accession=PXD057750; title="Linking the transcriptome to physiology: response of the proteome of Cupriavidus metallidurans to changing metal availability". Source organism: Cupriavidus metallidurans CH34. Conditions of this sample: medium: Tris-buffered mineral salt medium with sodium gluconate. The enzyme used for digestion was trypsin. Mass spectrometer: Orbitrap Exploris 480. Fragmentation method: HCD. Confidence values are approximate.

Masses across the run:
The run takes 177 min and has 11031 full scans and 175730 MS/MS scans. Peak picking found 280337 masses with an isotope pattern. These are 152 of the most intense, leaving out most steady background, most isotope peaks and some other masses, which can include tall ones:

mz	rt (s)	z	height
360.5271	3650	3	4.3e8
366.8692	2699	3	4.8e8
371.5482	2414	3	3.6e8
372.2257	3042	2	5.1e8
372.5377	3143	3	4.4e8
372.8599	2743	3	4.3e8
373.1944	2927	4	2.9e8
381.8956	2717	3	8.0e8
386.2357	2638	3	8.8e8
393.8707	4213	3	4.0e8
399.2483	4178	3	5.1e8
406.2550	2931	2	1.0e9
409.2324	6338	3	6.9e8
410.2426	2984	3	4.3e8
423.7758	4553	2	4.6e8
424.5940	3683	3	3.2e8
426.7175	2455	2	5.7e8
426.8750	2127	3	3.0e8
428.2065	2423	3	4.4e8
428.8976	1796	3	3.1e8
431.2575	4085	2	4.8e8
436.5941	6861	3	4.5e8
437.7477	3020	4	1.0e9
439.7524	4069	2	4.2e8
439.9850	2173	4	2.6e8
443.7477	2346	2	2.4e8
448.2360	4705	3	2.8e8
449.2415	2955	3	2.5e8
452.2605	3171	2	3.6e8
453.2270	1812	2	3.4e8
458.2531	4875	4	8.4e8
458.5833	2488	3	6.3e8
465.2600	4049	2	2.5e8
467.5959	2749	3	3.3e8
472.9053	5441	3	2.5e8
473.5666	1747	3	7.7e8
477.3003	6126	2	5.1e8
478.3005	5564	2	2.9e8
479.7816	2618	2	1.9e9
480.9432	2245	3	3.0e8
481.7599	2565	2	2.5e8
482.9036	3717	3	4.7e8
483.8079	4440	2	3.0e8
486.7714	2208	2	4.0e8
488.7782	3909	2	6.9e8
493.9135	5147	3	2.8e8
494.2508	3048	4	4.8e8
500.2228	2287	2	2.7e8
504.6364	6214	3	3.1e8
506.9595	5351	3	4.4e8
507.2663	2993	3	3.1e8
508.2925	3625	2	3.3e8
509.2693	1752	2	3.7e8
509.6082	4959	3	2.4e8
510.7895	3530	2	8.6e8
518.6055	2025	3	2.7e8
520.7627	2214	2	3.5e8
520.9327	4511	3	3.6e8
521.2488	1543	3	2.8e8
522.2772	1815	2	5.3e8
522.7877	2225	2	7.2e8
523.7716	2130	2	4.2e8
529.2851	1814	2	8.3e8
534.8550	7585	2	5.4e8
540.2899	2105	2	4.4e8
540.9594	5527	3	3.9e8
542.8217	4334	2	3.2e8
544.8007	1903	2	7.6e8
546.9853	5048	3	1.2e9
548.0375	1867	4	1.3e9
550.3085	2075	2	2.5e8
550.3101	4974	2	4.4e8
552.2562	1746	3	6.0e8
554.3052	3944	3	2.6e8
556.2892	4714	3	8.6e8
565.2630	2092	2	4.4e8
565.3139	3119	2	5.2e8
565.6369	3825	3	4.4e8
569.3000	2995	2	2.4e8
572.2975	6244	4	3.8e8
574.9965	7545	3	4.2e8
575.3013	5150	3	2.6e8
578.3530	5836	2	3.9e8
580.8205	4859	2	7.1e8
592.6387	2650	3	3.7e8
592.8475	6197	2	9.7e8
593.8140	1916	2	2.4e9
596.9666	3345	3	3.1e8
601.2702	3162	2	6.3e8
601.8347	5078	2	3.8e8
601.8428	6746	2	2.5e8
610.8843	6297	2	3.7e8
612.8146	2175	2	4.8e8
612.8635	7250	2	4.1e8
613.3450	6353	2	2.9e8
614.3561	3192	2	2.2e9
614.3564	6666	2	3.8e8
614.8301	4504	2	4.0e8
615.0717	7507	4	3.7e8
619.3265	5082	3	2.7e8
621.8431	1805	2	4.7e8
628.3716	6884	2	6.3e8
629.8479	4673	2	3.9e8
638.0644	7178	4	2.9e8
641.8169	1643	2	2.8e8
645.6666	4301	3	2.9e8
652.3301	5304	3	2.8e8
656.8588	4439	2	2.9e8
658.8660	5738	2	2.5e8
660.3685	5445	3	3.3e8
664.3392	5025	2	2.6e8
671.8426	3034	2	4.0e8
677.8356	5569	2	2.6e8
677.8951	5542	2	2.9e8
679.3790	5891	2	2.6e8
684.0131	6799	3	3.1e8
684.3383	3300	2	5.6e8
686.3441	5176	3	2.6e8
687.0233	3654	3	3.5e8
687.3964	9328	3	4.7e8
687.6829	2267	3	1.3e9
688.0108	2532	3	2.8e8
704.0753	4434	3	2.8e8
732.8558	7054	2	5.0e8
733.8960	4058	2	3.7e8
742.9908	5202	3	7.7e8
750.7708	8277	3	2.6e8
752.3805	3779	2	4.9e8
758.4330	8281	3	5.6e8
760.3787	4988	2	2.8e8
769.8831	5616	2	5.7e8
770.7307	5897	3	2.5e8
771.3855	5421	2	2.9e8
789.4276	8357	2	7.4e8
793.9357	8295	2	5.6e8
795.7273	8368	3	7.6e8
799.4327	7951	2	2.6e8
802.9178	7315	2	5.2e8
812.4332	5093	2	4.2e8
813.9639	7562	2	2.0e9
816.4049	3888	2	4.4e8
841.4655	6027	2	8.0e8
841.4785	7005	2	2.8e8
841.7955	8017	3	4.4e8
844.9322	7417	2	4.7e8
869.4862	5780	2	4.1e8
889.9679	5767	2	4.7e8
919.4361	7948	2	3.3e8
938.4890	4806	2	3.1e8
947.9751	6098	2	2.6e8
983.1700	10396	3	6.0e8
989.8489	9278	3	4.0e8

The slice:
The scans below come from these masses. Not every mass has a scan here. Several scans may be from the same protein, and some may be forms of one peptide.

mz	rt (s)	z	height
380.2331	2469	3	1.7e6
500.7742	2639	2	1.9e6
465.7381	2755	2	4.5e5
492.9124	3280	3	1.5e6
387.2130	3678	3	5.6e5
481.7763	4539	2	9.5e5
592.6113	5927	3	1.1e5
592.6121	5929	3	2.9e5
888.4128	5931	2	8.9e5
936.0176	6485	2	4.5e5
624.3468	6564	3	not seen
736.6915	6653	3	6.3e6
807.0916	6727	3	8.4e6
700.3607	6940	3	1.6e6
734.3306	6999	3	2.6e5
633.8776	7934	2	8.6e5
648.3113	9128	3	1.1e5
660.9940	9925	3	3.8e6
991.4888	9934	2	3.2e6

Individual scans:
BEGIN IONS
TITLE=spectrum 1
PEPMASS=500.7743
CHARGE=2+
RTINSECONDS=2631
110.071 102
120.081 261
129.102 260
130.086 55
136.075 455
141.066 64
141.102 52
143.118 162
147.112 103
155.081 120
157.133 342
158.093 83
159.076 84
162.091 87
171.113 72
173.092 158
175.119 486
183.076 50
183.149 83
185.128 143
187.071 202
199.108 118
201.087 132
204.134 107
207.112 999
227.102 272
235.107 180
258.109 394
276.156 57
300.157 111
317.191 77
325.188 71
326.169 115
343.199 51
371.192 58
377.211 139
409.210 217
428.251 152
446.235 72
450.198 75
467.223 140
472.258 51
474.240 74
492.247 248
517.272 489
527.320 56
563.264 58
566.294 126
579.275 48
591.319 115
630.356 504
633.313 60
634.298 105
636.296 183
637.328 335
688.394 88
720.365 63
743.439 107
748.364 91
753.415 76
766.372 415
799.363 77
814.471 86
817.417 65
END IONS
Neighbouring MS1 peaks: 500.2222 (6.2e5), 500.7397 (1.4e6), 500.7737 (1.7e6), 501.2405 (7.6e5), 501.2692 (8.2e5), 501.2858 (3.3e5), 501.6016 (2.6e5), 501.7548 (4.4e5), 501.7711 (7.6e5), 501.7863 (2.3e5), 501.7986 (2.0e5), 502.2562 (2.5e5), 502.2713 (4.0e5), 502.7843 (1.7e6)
Best hit: ADALIAEAAR
Conf.: very high
Matched peaks:
y1	175.12
y3	317.19
y4	446.24
y5	517.27
y6	630.36
y7	743.44
y8	814.47
b2	187.07
b3	258.11
b4	371.19
y1-NH3	158.09
a2	159.08
a4	343.20
int(DAL)	300.16
Probably mixed in: SFEAVYER, 2+, precursor 500.74. Ions: b2 235.11, y3 467.22, y4 566.29, y5 637.33, y6 766.37

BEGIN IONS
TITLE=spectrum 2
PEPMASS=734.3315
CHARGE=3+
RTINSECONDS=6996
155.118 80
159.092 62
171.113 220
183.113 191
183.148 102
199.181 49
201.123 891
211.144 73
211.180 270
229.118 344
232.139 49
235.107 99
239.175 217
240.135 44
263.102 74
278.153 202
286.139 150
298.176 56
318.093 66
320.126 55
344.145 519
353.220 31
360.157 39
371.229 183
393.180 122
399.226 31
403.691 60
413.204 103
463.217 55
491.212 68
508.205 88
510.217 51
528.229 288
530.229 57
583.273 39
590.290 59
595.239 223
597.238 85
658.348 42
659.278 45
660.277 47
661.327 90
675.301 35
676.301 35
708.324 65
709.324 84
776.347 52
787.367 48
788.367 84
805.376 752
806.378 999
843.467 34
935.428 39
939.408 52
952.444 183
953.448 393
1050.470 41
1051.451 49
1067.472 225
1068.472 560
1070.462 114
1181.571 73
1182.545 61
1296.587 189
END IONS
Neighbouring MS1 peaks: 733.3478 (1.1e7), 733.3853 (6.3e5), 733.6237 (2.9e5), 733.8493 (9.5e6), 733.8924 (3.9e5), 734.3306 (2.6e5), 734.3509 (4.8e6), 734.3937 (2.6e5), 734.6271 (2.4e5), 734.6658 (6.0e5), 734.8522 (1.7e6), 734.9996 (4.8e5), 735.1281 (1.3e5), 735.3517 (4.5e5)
Best hit: ADTEFLEWAAQYDAGTAEGR
Conf.: moderate
Matched peaks:
y2	232.14
y6	590.29
y7	661.33
y8	776.35
y9	939.41
y10	1067.47
imm(W)	159.09
Probably mixed in: GLNLDFPLSDDMK, 2+, precursor 732.86. Ions: b2 171.11, y2 278.15, y3 393.18, y4 508.21, y5 595.24, y6 708.32, y7 805.38, y8 952.44

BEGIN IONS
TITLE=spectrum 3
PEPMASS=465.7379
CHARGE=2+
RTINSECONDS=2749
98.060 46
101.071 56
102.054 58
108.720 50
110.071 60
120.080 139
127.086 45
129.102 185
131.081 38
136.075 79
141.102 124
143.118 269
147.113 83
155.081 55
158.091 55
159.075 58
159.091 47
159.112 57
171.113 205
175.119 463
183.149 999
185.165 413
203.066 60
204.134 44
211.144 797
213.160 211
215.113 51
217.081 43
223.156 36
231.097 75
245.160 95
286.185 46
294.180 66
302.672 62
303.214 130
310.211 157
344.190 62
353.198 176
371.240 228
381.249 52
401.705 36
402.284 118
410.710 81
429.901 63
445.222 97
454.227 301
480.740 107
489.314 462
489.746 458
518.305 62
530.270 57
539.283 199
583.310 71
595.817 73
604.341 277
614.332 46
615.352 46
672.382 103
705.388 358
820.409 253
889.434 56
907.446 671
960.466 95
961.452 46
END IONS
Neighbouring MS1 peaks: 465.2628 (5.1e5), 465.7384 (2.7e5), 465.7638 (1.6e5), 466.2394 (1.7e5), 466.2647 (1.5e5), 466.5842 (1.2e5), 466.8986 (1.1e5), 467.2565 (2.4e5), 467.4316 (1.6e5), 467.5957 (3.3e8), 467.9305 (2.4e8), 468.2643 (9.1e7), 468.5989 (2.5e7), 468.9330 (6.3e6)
Best hit: EEGPFPVR
Conf.: high
Matched peaks:
y1	175.12
y3	371.24
y4	518.31
y6	672.38
y1-NH3	158.09
a1	102.05
a2	231.10
imm(F)	120.08

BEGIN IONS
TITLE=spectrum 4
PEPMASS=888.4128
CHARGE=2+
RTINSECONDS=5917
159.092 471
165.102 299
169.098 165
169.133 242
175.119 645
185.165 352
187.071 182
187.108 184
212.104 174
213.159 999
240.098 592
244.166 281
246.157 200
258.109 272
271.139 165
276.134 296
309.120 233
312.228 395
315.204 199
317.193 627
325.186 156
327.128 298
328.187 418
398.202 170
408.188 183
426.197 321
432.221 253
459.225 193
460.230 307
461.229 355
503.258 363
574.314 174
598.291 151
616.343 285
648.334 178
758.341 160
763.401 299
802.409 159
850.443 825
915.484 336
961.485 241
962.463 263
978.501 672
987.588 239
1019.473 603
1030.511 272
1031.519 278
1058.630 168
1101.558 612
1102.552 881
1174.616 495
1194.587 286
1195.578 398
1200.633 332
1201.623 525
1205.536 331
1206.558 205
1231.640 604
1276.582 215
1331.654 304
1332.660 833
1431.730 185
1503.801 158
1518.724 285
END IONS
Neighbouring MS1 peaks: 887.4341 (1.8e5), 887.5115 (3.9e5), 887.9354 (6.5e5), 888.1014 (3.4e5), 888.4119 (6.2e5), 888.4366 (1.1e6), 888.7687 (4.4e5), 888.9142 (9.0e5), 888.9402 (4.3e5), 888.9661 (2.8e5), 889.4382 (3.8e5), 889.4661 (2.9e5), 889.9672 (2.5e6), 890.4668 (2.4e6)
Best hit: EQDGDGPVQSFLADAAR
Conf.: very high
Matched peaks:
y1	175.12
y2	246.16
y3	317.19
y4	432.22
y5	503.26
y6	616.34
y7	763.40
y8	850.44
y9	978.50
y11	1174.62
y12	1231.64
y15	1518.72
b2	258.11
y9-NH3	961.49
b2-H2O	240.10
int(PVQ)	325.19
int(GDGP)	327.13
Probably mixed in: EGASVMVADLNLEAAER, 2+, precursor 887.94. Ions: b2 187.07, y7 802.41, y8 915.48, y9 1030.51, y10 1101.56

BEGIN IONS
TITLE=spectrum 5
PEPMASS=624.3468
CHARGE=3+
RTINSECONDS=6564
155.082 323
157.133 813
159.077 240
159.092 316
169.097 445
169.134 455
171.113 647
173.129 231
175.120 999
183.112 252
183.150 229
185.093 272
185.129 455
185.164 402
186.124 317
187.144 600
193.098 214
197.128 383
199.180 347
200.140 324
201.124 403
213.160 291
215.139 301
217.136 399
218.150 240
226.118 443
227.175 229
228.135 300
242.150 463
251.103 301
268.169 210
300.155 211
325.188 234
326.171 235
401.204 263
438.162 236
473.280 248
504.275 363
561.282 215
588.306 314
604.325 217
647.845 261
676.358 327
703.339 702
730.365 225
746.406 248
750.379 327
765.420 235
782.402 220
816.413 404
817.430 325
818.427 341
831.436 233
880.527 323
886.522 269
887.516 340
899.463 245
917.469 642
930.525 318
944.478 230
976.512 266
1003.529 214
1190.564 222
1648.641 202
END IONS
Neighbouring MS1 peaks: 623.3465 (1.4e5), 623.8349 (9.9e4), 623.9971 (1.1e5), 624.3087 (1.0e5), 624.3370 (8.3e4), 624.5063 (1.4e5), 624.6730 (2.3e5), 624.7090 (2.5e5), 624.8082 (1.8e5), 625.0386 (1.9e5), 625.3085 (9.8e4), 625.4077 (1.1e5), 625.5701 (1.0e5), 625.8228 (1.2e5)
Best hit: VAAIQTVTGITLDDNLAR
Conf.: high
Matched peaks:
y1	175.12
y4	473.28
y5	588.31
y6	703.34
y7	816.41
y8	917.47
b2	171.11
b3	242.15
y8-H2O	899.46
y14-NH3(2+)	750.38

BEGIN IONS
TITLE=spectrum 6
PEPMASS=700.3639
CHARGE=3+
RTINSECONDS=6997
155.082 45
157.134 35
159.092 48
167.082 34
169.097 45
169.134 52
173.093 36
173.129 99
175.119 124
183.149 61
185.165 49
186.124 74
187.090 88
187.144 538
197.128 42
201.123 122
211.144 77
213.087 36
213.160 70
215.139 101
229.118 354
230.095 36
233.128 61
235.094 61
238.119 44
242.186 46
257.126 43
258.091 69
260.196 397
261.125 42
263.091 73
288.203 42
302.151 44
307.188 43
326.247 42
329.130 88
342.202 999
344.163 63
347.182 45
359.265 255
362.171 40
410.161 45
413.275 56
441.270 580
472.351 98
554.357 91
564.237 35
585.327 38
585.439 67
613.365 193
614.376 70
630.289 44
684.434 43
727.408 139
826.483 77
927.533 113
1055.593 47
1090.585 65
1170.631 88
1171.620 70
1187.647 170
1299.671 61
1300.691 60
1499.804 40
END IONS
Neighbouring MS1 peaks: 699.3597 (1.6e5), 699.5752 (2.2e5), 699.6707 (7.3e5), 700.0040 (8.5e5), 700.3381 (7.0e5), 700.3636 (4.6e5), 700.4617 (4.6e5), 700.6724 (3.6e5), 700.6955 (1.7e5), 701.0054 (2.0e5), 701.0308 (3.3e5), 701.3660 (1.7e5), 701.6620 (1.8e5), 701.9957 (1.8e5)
Best hit: no reliable match
Some peaks fit a peptide that may have been co-isolated: MMFATPC(cam)APYTVNPVLER, 3+, precursor 699.67. Ions: y1 175.12, b2 263.09, y5 613.37, y6 727.41, y7 826.48, y9 1090.59, y10 1187.65

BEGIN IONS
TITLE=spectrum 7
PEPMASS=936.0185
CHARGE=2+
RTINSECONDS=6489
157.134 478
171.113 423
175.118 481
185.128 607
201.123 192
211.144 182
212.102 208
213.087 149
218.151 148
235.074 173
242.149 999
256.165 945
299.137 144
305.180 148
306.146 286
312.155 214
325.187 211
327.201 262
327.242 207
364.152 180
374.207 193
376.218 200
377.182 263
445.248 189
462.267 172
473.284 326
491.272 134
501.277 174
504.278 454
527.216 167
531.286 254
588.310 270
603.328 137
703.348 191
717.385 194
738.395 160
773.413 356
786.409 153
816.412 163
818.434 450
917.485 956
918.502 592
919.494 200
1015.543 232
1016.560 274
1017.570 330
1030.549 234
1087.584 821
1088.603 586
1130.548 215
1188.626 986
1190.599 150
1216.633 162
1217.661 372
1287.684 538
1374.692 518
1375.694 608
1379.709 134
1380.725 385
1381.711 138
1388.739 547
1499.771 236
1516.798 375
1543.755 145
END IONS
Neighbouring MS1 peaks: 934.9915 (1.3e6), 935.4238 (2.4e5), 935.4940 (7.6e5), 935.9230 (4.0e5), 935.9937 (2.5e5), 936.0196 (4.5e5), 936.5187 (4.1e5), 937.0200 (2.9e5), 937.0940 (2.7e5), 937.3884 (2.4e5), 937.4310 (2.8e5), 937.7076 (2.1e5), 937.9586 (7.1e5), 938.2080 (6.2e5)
The same neutral mass as scan 5, at another charge. Recurring here: scan 5's b2, b3, y1, y4, y5, y6, y7 and y8.
Best hit: VAAIQTVTGITLDDNLAR
Conf.: very high
Matched peaks:
y1	175.12
y4	473.28
y5	588.31
y6	703.35
y7	816.41
y8	917.49
y9	1030.55
y10	1087.58
y11	1188.63
y12	1287.68
y13	1388.74
y14	1516.80
b2	171.11
b3	242.15
y14-NH3	1499.77
b14-H2O	1380.73
b14-NH3	1381.71
int(AAI)	256.17

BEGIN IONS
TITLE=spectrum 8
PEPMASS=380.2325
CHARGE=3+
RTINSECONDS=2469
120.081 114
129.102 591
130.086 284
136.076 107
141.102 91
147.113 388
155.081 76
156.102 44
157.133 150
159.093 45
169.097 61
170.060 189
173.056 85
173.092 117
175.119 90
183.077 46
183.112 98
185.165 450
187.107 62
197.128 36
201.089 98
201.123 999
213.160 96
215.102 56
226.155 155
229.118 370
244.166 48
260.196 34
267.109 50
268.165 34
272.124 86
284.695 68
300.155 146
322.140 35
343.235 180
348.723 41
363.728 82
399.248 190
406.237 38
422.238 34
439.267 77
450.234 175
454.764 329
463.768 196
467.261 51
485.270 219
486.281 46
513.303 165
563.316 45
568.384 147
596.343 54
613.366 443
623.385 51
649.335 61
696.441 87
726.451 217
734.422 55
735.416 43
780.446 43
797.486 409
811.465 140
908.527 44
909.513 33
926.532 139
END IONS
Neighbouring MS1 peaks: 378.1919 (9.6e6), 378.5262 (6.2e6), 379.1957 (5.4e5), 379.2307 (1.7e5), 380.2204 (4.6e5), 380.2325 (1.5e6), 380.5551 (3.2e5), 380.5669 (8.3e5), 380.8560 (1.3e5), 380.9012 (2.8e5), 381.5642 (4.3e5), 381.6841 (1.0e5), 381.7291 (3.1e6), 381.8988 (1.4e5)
Best hit: IEVLADLPLR
Conf.: moderate
Other possibilities: IVELADLPLR - very low; IEVALDLPLR - very low
Two adjacent residues could be the other way round.
Matched peaks (best match):
y1	175.12
y5	613.37
y7	797.49
y7(2+)	399.25
y9(2+)	513.30
y5-NH3	596.34
Probably mixed in: DLVDGAPKPVK, 3+, precursor 380.22. Ions: y1 147.11, b2 229.12, y3 343.24, y5 568.38, y7 696.44, y8 811.47

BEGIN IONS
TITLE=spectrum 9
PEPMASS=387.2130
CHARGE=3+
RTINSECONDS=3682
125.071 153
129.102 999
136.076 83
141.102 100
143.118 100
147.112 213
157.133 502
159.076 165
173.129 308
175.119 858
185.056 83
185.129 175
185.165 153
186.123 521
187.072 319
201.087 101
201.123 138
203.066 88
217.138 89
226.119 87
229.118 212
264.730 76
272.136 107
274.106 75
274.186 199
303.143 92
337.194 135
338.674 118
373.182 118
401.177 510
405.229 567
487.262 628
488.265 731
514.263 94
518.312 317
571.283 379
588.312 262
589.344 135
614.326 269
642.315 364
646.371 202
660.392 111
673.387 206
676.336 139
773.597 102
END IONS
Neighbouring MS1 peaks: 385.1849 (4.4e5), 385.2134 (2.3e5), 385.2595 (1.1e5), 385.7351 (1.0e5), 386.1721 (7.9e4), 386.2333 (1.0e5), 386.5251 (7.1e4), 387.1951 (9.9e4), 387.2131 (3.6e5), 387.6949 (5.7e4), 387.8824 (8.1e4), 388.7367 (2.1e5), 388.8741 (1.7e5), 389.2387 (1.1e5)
Best hit: RDELGALMVR
Conf.: very high
Matched peaks:
y1	175.12
y2	274.19
y3	405.23
y4	518.31
y5	589.34
y6	646.37
b2	272.14
b3	401.18
b4	514.26
b5	571.28
b6	642.32
a3	373.18
a6	614.33

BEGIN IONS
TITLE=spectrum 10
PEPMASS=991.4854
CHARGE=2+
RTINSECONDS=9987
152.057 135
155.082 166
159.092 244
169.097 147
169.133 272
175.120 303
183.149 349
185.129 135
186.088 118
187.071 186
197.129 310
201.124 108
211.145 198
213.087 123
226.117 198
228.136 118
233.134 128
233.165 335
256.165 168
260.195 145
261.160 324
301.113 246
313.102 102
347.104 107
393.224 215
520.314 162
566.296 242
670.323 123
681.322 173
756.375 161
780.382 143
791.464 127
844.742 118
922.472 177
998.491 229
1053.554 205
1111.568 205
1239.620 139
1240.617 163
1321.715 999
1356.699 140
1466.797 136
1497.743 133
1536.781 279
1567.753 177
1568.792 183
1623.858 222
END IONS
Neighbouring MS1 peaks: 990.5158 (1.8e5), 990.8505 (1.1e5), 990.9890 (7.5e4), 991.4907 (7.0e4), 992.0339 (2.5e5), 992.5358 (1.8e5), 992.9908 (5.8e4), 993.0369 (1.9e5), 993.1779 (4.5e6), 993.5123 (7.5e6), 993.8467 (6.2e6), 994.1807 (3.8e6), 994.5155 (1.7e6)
Best hit: GENIAQEFQAIVDEYVR at M+1
Conf.: high
Matched peaks:
y1	175.12
y4	566.30
y5	681.32
y6	780.38
y10	1239.62
y13	1567.75
b2	187.07
b3	301.11
y10 M+1	1240.62

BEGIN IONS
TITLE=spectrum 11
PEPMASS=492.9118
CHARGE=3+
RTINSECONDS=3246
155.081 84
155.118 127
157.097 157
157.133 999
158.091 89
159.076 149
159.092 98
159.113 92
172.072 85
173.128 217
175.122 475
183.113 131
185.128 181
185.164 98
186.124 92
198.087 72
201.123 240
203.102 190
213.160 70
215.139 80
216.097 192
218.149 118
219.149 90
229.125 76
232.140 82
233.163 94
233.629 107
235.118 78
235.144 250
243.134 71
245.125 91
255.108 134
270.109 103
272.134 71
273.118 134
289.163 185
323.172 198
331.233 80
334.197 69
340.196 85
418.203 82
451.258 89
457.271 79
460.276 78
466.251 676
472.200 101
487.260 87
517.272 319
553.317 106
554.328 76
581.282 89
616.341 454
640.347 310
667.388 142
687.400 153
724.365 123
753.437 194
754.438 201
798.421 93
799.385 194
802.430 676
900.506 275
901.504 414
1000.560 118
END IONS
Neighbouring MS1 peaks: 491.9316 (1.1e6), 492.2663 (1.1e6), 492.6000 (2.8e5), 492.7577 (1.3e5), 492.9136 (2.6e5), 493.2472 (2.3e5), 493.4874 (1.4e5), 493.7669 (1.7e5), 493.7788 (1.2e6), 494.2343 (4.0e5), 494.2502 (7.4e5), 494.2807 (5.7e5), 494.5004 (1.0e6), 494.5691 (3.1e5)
Best hit: VYNTSLAFDPHGR
Conf.: high
Matched peaks:
y1	175.12
y2	232.14
y4	466.25
y4(2+)	233.63
y5	581.28
y7	799.39
y1-NH3	158.09
b2-H2O	245.13
a2	235.14

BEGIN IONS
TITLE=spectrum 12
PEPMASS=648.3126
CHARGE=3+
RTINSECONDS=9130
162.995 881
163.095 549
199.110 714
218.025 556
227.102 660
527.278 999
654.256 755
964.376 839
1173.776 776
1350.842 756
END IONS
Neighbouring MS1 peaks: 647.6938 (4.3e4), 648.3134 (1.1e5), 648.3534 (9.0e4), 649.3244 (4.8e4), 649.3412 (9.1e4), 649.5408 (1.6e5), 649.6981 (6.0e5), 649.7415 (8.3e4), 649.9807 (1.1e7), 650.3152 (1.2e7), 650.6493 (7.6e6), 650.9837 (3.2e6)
Best hit: GGAELVLLPEYFC(cam)MMGR
Conf.: low
Matched peaks:
y5	654.26
y7	964.38
b6	527.28

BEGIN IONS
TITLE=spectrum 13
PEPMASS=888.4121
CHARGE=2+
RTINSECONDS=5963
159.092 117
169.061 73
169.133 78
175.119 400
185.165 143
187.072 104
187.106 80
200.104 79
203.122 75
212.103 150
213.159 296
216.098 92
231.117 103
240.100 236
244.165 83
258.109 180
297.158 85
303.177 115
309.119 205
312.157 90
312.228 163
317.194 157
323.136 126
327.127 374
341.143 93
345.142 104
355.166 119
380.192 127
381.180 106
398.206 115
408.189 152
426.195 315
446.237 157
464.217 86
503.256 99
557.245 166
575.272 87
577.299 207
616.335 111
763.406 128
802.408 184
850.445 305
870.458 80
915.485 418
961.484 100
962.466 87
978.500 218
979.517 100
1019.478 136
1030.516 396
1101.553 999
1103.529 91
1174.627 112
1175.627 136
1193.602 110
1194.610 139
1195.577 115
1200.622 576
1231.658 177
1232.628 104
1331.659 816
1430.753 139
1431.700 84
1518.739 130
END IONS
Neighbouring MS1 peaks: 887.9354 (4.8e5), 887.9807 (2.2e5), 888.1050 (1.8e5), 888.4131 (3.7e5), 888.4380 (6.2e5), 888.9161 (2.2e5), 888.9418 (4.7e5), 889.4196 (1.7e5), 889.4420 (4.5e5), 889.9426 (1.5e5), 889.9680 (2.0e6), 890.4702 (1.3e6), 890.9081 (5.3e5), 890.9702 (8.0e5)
The same precursor as scan 4. Shared peaks include that scan's y5, y6, y7, y8, y9, y11, y12 and y15.
Best hit: EQDGDGPVQSFLADAAR
Conf.: very high
Matched peaks:
y1	175.12
y3	317.19
y5	503.26
y6	616.34
y7	763.41
y8	850.45
y9	978.50
y11	1174.63
y12	1231.66
y15	1518.74
b2	258.11
y9-NH3	961.48
b2-H2O	240.10
a3	345.14
int(GDGP)	327.13
y11 M+1	1175.63
Probably mixed in: EGASVMVADLNLEAAER, 2+, precursor 887.94. Ions: b2 187.07, y4 446.24, y7 802.41, y8 915.49, y9 1030.52, y10 1101.55, y11 1200.62, y12 1331.66

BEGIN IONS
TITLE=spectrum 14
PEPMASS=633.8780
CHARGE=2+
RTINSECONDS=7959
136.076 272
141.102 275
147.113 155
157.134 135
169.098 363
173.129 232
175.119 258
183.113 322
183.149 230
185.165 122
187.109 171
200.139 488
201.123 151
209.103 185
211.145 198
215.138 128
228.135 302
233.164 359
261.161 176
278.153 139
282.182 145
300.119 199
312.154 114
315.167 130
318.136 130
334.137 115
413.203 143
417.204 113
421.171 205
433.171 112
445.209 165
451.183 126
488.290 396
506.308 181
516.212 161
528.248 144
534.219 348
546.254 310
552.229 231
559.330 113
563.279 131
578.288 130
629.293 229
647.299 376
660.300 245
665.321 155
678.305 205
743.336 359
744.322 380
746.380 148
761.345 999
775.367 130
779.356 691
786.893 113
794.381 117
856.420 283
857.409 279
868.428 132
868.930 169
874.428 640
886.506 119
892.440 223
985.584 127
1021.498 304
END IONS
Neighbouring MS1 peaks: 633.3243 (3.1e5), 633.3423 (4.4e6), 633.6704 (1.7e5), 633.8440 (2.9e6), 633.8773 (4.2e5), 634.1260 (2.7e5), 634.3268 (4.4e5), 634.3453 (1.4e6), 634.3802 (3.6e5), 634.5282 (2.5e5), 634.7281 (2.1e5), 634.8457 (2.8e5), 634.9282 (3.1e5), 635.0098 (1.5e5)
Best hit: APIVDLVAPLMK
Conf.: high
Matched peaks:
y1	147.11
y2	278.15
y4	488.29
y5	559.33
y8	886.51
y9	985.58
b2	169.10
b3	282.18
a2	141.10

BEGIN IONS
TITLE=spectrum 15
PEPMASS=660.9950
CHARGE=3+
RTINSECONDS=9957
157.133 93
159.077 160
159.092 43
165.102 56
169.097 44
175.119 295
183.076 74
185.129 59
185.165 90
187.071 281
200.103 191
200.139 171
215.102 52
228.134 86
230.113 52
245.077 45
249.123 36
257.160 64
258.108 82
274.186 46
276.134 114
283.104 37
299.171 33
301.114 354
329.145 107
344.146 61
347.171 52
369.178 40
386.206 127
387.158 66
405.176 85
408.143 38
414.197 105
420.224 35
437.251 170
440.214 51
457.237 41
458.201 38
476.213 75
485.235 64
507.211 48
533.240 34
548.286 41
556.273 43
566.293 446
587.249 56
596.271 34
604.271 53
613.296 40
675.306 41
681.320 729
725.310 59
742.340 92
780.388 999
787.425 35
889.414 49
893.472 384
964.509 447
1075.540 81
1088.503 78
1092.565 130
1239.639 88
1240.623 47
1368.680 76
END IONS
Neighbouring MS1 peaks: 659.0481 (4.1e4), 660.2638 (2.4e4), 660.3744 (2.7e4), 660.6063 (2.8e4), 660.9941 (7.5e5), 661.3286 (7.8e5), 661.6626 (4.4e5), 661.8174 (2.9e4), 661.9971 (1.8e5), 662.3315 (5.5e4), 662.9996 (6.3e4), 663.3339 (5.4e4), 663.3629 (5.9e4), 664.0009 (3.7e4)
Best hit: GENIAQEFQAIVDEYVR
Conf.: very high
Matched peaks:
y1	175.12
y2	274.19
y3	437.25
y4	566.29
y5	681.32
y6	780.39
y7	893.47
y8	964.51
y9	1092.57
y10	1239.64
y11	1368.68
b2	187.07
b3	301.11
b4	414.20
b5	485.24
b6	613.30
b7	742.34
b10	1088.50
y2-NH3	257.16
y3-NH3	420.22
y4-H2O	548.29
y9-NH3	1075.54
b3-H2O	283.10
b6-NH3	596.27
b7-NH3	725.31
a2	159.08
a4	386.21
a5	457.24
int(IA-CO)	157.13
int(IA)	185.13
int(AQ)	200.10
int(NI-CO)	200.14
int(VD)	215.10
int(NI)	228.13
int(QE-CO)	230.11
int(DE)	245.08
int(QE)	258.11
int(FQ)	276.13
int(NIA)	299.17
int(AQE)	329.15
int(VDE)	344.15
int(FQA)	347.17
int(QEF)	405.18
int(DEY)	408.14
int(AQEF)	476.21
int(VDEY)	507.21

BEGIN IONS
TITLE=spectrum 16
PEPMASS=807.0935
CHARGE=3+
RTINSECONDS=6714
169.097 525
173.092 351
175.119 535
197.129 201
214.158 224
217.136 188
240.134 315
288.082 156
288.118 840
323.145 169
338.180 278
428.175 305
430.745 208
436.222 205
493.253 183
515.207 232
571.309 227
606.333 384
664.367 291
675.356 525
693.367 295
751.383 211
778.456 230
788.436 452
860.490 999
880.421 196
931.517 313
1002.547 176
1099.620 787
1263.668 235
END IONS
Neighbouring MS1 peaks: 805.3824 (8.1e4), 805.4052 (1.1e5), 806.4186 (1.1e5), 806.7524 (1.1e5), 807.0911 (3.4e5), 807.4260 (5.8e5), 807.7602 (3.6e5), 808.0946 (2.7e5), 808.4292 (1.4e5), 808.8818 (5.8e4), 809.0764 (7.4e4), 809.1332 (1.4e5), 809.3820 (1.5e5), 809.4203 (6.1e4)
Best hit: HANIGISLPGSGESPAAPVFVDGVK
Conf.: high
Matched peaks:
y6	664.37
y8	860.49
y8(2+)	430.75
y9	931.52
y10	1002.55
y11	1099.62
b3	323.15
b4	436.22
b5	493.25
b6	606.33
b7	693.37
b7-H2O	675.36
b7-H2O(2+)	338.18
b8-H2O	788.44
int(PA)	169.10
int(PV)	197.13
int(PAA)	240.13
int(PGSGE)	428.18
int(PGSGES)	515.21

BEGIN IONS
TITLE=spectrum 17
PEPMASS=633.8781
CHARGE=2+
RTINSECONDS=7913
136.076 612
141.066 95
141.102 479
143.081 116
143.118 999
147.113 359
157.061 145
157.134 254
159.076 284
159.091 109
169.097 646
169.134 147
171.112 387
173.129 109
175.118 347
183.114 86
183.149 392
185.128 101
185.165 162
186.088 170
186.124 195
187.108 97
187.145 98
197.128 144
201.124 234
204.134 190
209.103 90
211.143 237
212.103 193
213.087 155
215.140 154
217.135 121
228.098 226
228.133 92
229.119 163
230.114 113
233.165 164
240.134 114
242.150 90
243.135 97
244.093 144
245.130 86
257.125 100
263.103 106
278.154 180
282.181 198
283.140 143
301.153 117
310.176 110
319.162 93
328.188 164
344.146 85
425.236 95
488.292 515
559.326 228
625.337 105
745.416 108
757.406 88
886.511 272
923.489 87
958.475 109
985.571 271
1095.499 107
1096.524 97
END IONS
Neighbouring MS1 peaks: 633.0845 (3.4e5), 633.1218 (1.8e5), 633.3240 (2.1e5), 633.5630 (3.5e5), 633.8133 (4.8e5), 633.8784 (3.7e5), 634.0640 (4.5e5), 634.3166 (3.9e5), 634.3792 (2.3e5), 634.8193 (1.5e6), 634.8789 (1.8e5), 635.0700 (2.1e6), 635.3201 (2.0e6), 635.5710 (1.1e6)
Same precursor as scan 14. The peaks in common include scan 14's b2, b3, y1, y2, y4, y5, y8 and y9.
Best hit: APIVDLVAPLMK
Conf.: very high
Matched peaks:
y1	147.11
y2	278.15
y4	488.29
y5	559.33
y8	886.51
y9	985.57
b2	169.10
b3	282.18
a2	141.10
int(IVD)	328.19
int(PIVD)	425.24

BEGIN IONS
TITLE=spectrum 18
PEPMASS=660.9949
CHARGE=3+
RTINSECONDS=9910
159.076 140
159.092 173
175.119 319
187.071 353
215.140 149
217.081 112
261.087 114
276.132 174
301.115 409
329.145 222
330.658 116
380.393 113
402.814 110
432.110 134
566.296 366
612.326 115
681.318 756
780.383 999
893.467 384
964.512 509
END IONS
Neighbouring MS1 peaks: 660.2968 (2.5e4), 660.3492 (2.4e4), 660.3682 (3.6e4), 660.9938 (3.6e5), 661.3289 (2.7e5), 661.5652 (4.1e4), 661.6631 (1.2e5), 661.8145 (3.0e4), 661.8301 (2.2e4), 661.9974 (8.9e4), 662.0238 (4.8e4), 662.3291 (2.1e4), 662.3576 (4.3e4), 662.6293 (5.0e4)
The same precursor as scan 15. Recurring here: that scan's b2, b3, y1, y4, y5, y6, y7 and y8.
Best hit: GENIAQEFQAIVDEYVR
Conf.: very high
Matched peaks:
y1	175.12
y4	566.30
y5	681.32
y6	780.38
y7	893.47
y8	964.51
b2	187.07
b3	301.12
a2	159.08
int(FQ)	276.13
int(AQE)	329.15

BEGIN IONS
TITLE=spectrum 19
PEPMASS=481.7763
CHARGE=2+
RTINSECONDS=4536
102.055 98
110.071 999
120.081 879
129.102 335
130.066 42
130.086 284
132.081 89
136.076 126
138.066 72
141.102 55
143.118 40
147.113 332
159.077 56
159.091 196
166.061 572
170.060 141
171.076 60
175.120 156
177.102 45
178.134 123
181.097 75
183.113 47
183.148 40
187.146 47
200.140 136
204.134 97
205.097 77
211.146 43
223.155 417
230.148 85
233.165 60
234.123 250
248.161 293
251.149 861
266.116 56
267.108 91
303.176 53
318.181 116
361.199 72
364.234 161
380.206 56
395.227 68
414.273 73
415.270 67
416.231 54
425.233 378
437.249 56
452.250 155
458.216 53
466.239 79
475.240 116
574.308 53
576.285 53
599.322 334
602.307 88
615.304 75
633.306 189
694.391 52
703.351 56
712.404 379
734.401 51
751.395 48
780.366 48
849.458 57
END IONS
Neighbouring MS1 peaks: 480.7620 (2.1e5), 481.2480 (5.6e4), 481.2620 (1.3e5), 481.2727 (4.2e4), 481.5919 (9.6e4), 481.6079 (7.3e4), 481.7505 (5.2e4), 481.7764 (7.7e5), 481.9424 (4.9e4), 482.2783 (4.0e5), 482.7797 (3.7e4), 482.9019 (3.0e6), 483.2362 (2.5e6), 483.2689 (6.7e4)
Best hit: IHLFGFTK
Conf.: very high
Matched peaks:
y1	147.11
y2	248.16
y3	395.23
y4	452.25
y5	599.32
y6	712.40
y7	849.46
y7(2+)	425.23
b2	251.15
b3	364.23
y1-H2O	129.10
y1-NH3	130.09
y2-H2O	230.15
y6-H2O	694.39
y7-H2O(2+)	416.23
a2	223.16
int(FG-CO)	177.10
int(FG)	205.10
int(LFG)	318.18
imm(H)	110.07
imm(F)	120.08

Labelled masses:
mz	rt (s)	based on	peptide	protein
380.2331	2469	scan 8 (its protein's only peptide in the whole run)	IEVLADLPLR (uncertain)	DUF1289 domain-containing protein (Q1LML7), if the peptide is right (rests on one peptide)
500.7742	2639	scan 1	ADALIAEAAR	nit
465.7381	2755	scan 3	EEGPFPVR	IclR-family transcriptional regulator (Q1LQ50)
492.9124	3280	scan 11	VYNTSLAFDPHGR	nit
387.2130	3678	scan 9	RDELGALMVR	IclR-family transcriptional regulator (Q1LQ50)
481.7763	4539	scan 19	IHLFGFTK	nit
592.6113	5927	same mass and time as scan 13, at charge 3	EQDGDGPVQSFLADAAR	nit
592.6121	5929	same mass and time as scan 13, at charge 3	EQDGDGPVQSFLADAAR	nit
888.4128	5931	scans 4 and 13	EQDGDGPVQSFLADAAR	nit
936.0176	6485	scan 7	VAAIQTVTGITLDDNLAR	nit
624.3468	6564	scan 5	VAAIQTVTGITLDDNLAR	nit
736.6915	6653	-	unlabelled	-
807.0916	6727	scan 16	HANIGISLPGSGESPAAPVFVDGVK	ispG
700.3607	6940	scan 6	unlabelled	-
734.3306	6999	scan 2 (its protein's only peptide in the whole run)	ADTEFLEWAAQYDAGTAEGR (uncertain)	AAA family ATPase (Q1LGL6), if the peptide is right (rests on one peptide)
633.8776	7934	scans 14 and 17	APIVDLVAPLMK	IclR-family transcriptional regulator (Q1LQ50)
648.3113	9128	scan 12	GGAELVLLPEYFC(cam)MMGR (uncertain)	nit, if the peptide is right
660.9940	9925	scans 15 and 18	GENIAQEFQAIVDEYVR	ispG
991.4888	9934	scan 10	GENIAQEFQAIVDEYVR at M+1	ispG

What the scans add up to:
- Scans 1, 4, 5, 7, 11, 13 and 19: 5 peptides of Nitrilase (nit, Q1LPP8). These scans cover residues 9-36, 63-79, 100-112 and 120-127 of its 273 residues. Scan 12 may belong here too.
- Scans 3, 9, 14 and 17: 3 peptides of IclR-family transcriptional regulator (Rmet_0840, Q1LQ50). These scans cover residues 104-115, 141-148 and 253-262 of its 271 residues.
- Scans 10, 15, 16 and 18: 2 peptides of 4-hydroxy-3-methylbut-2-en-1-yl diphosphate synthase (flavodoxin) (ispG, Q1LLJ1). These scans cover residues 368-392 and 398-414 of its 430 residues.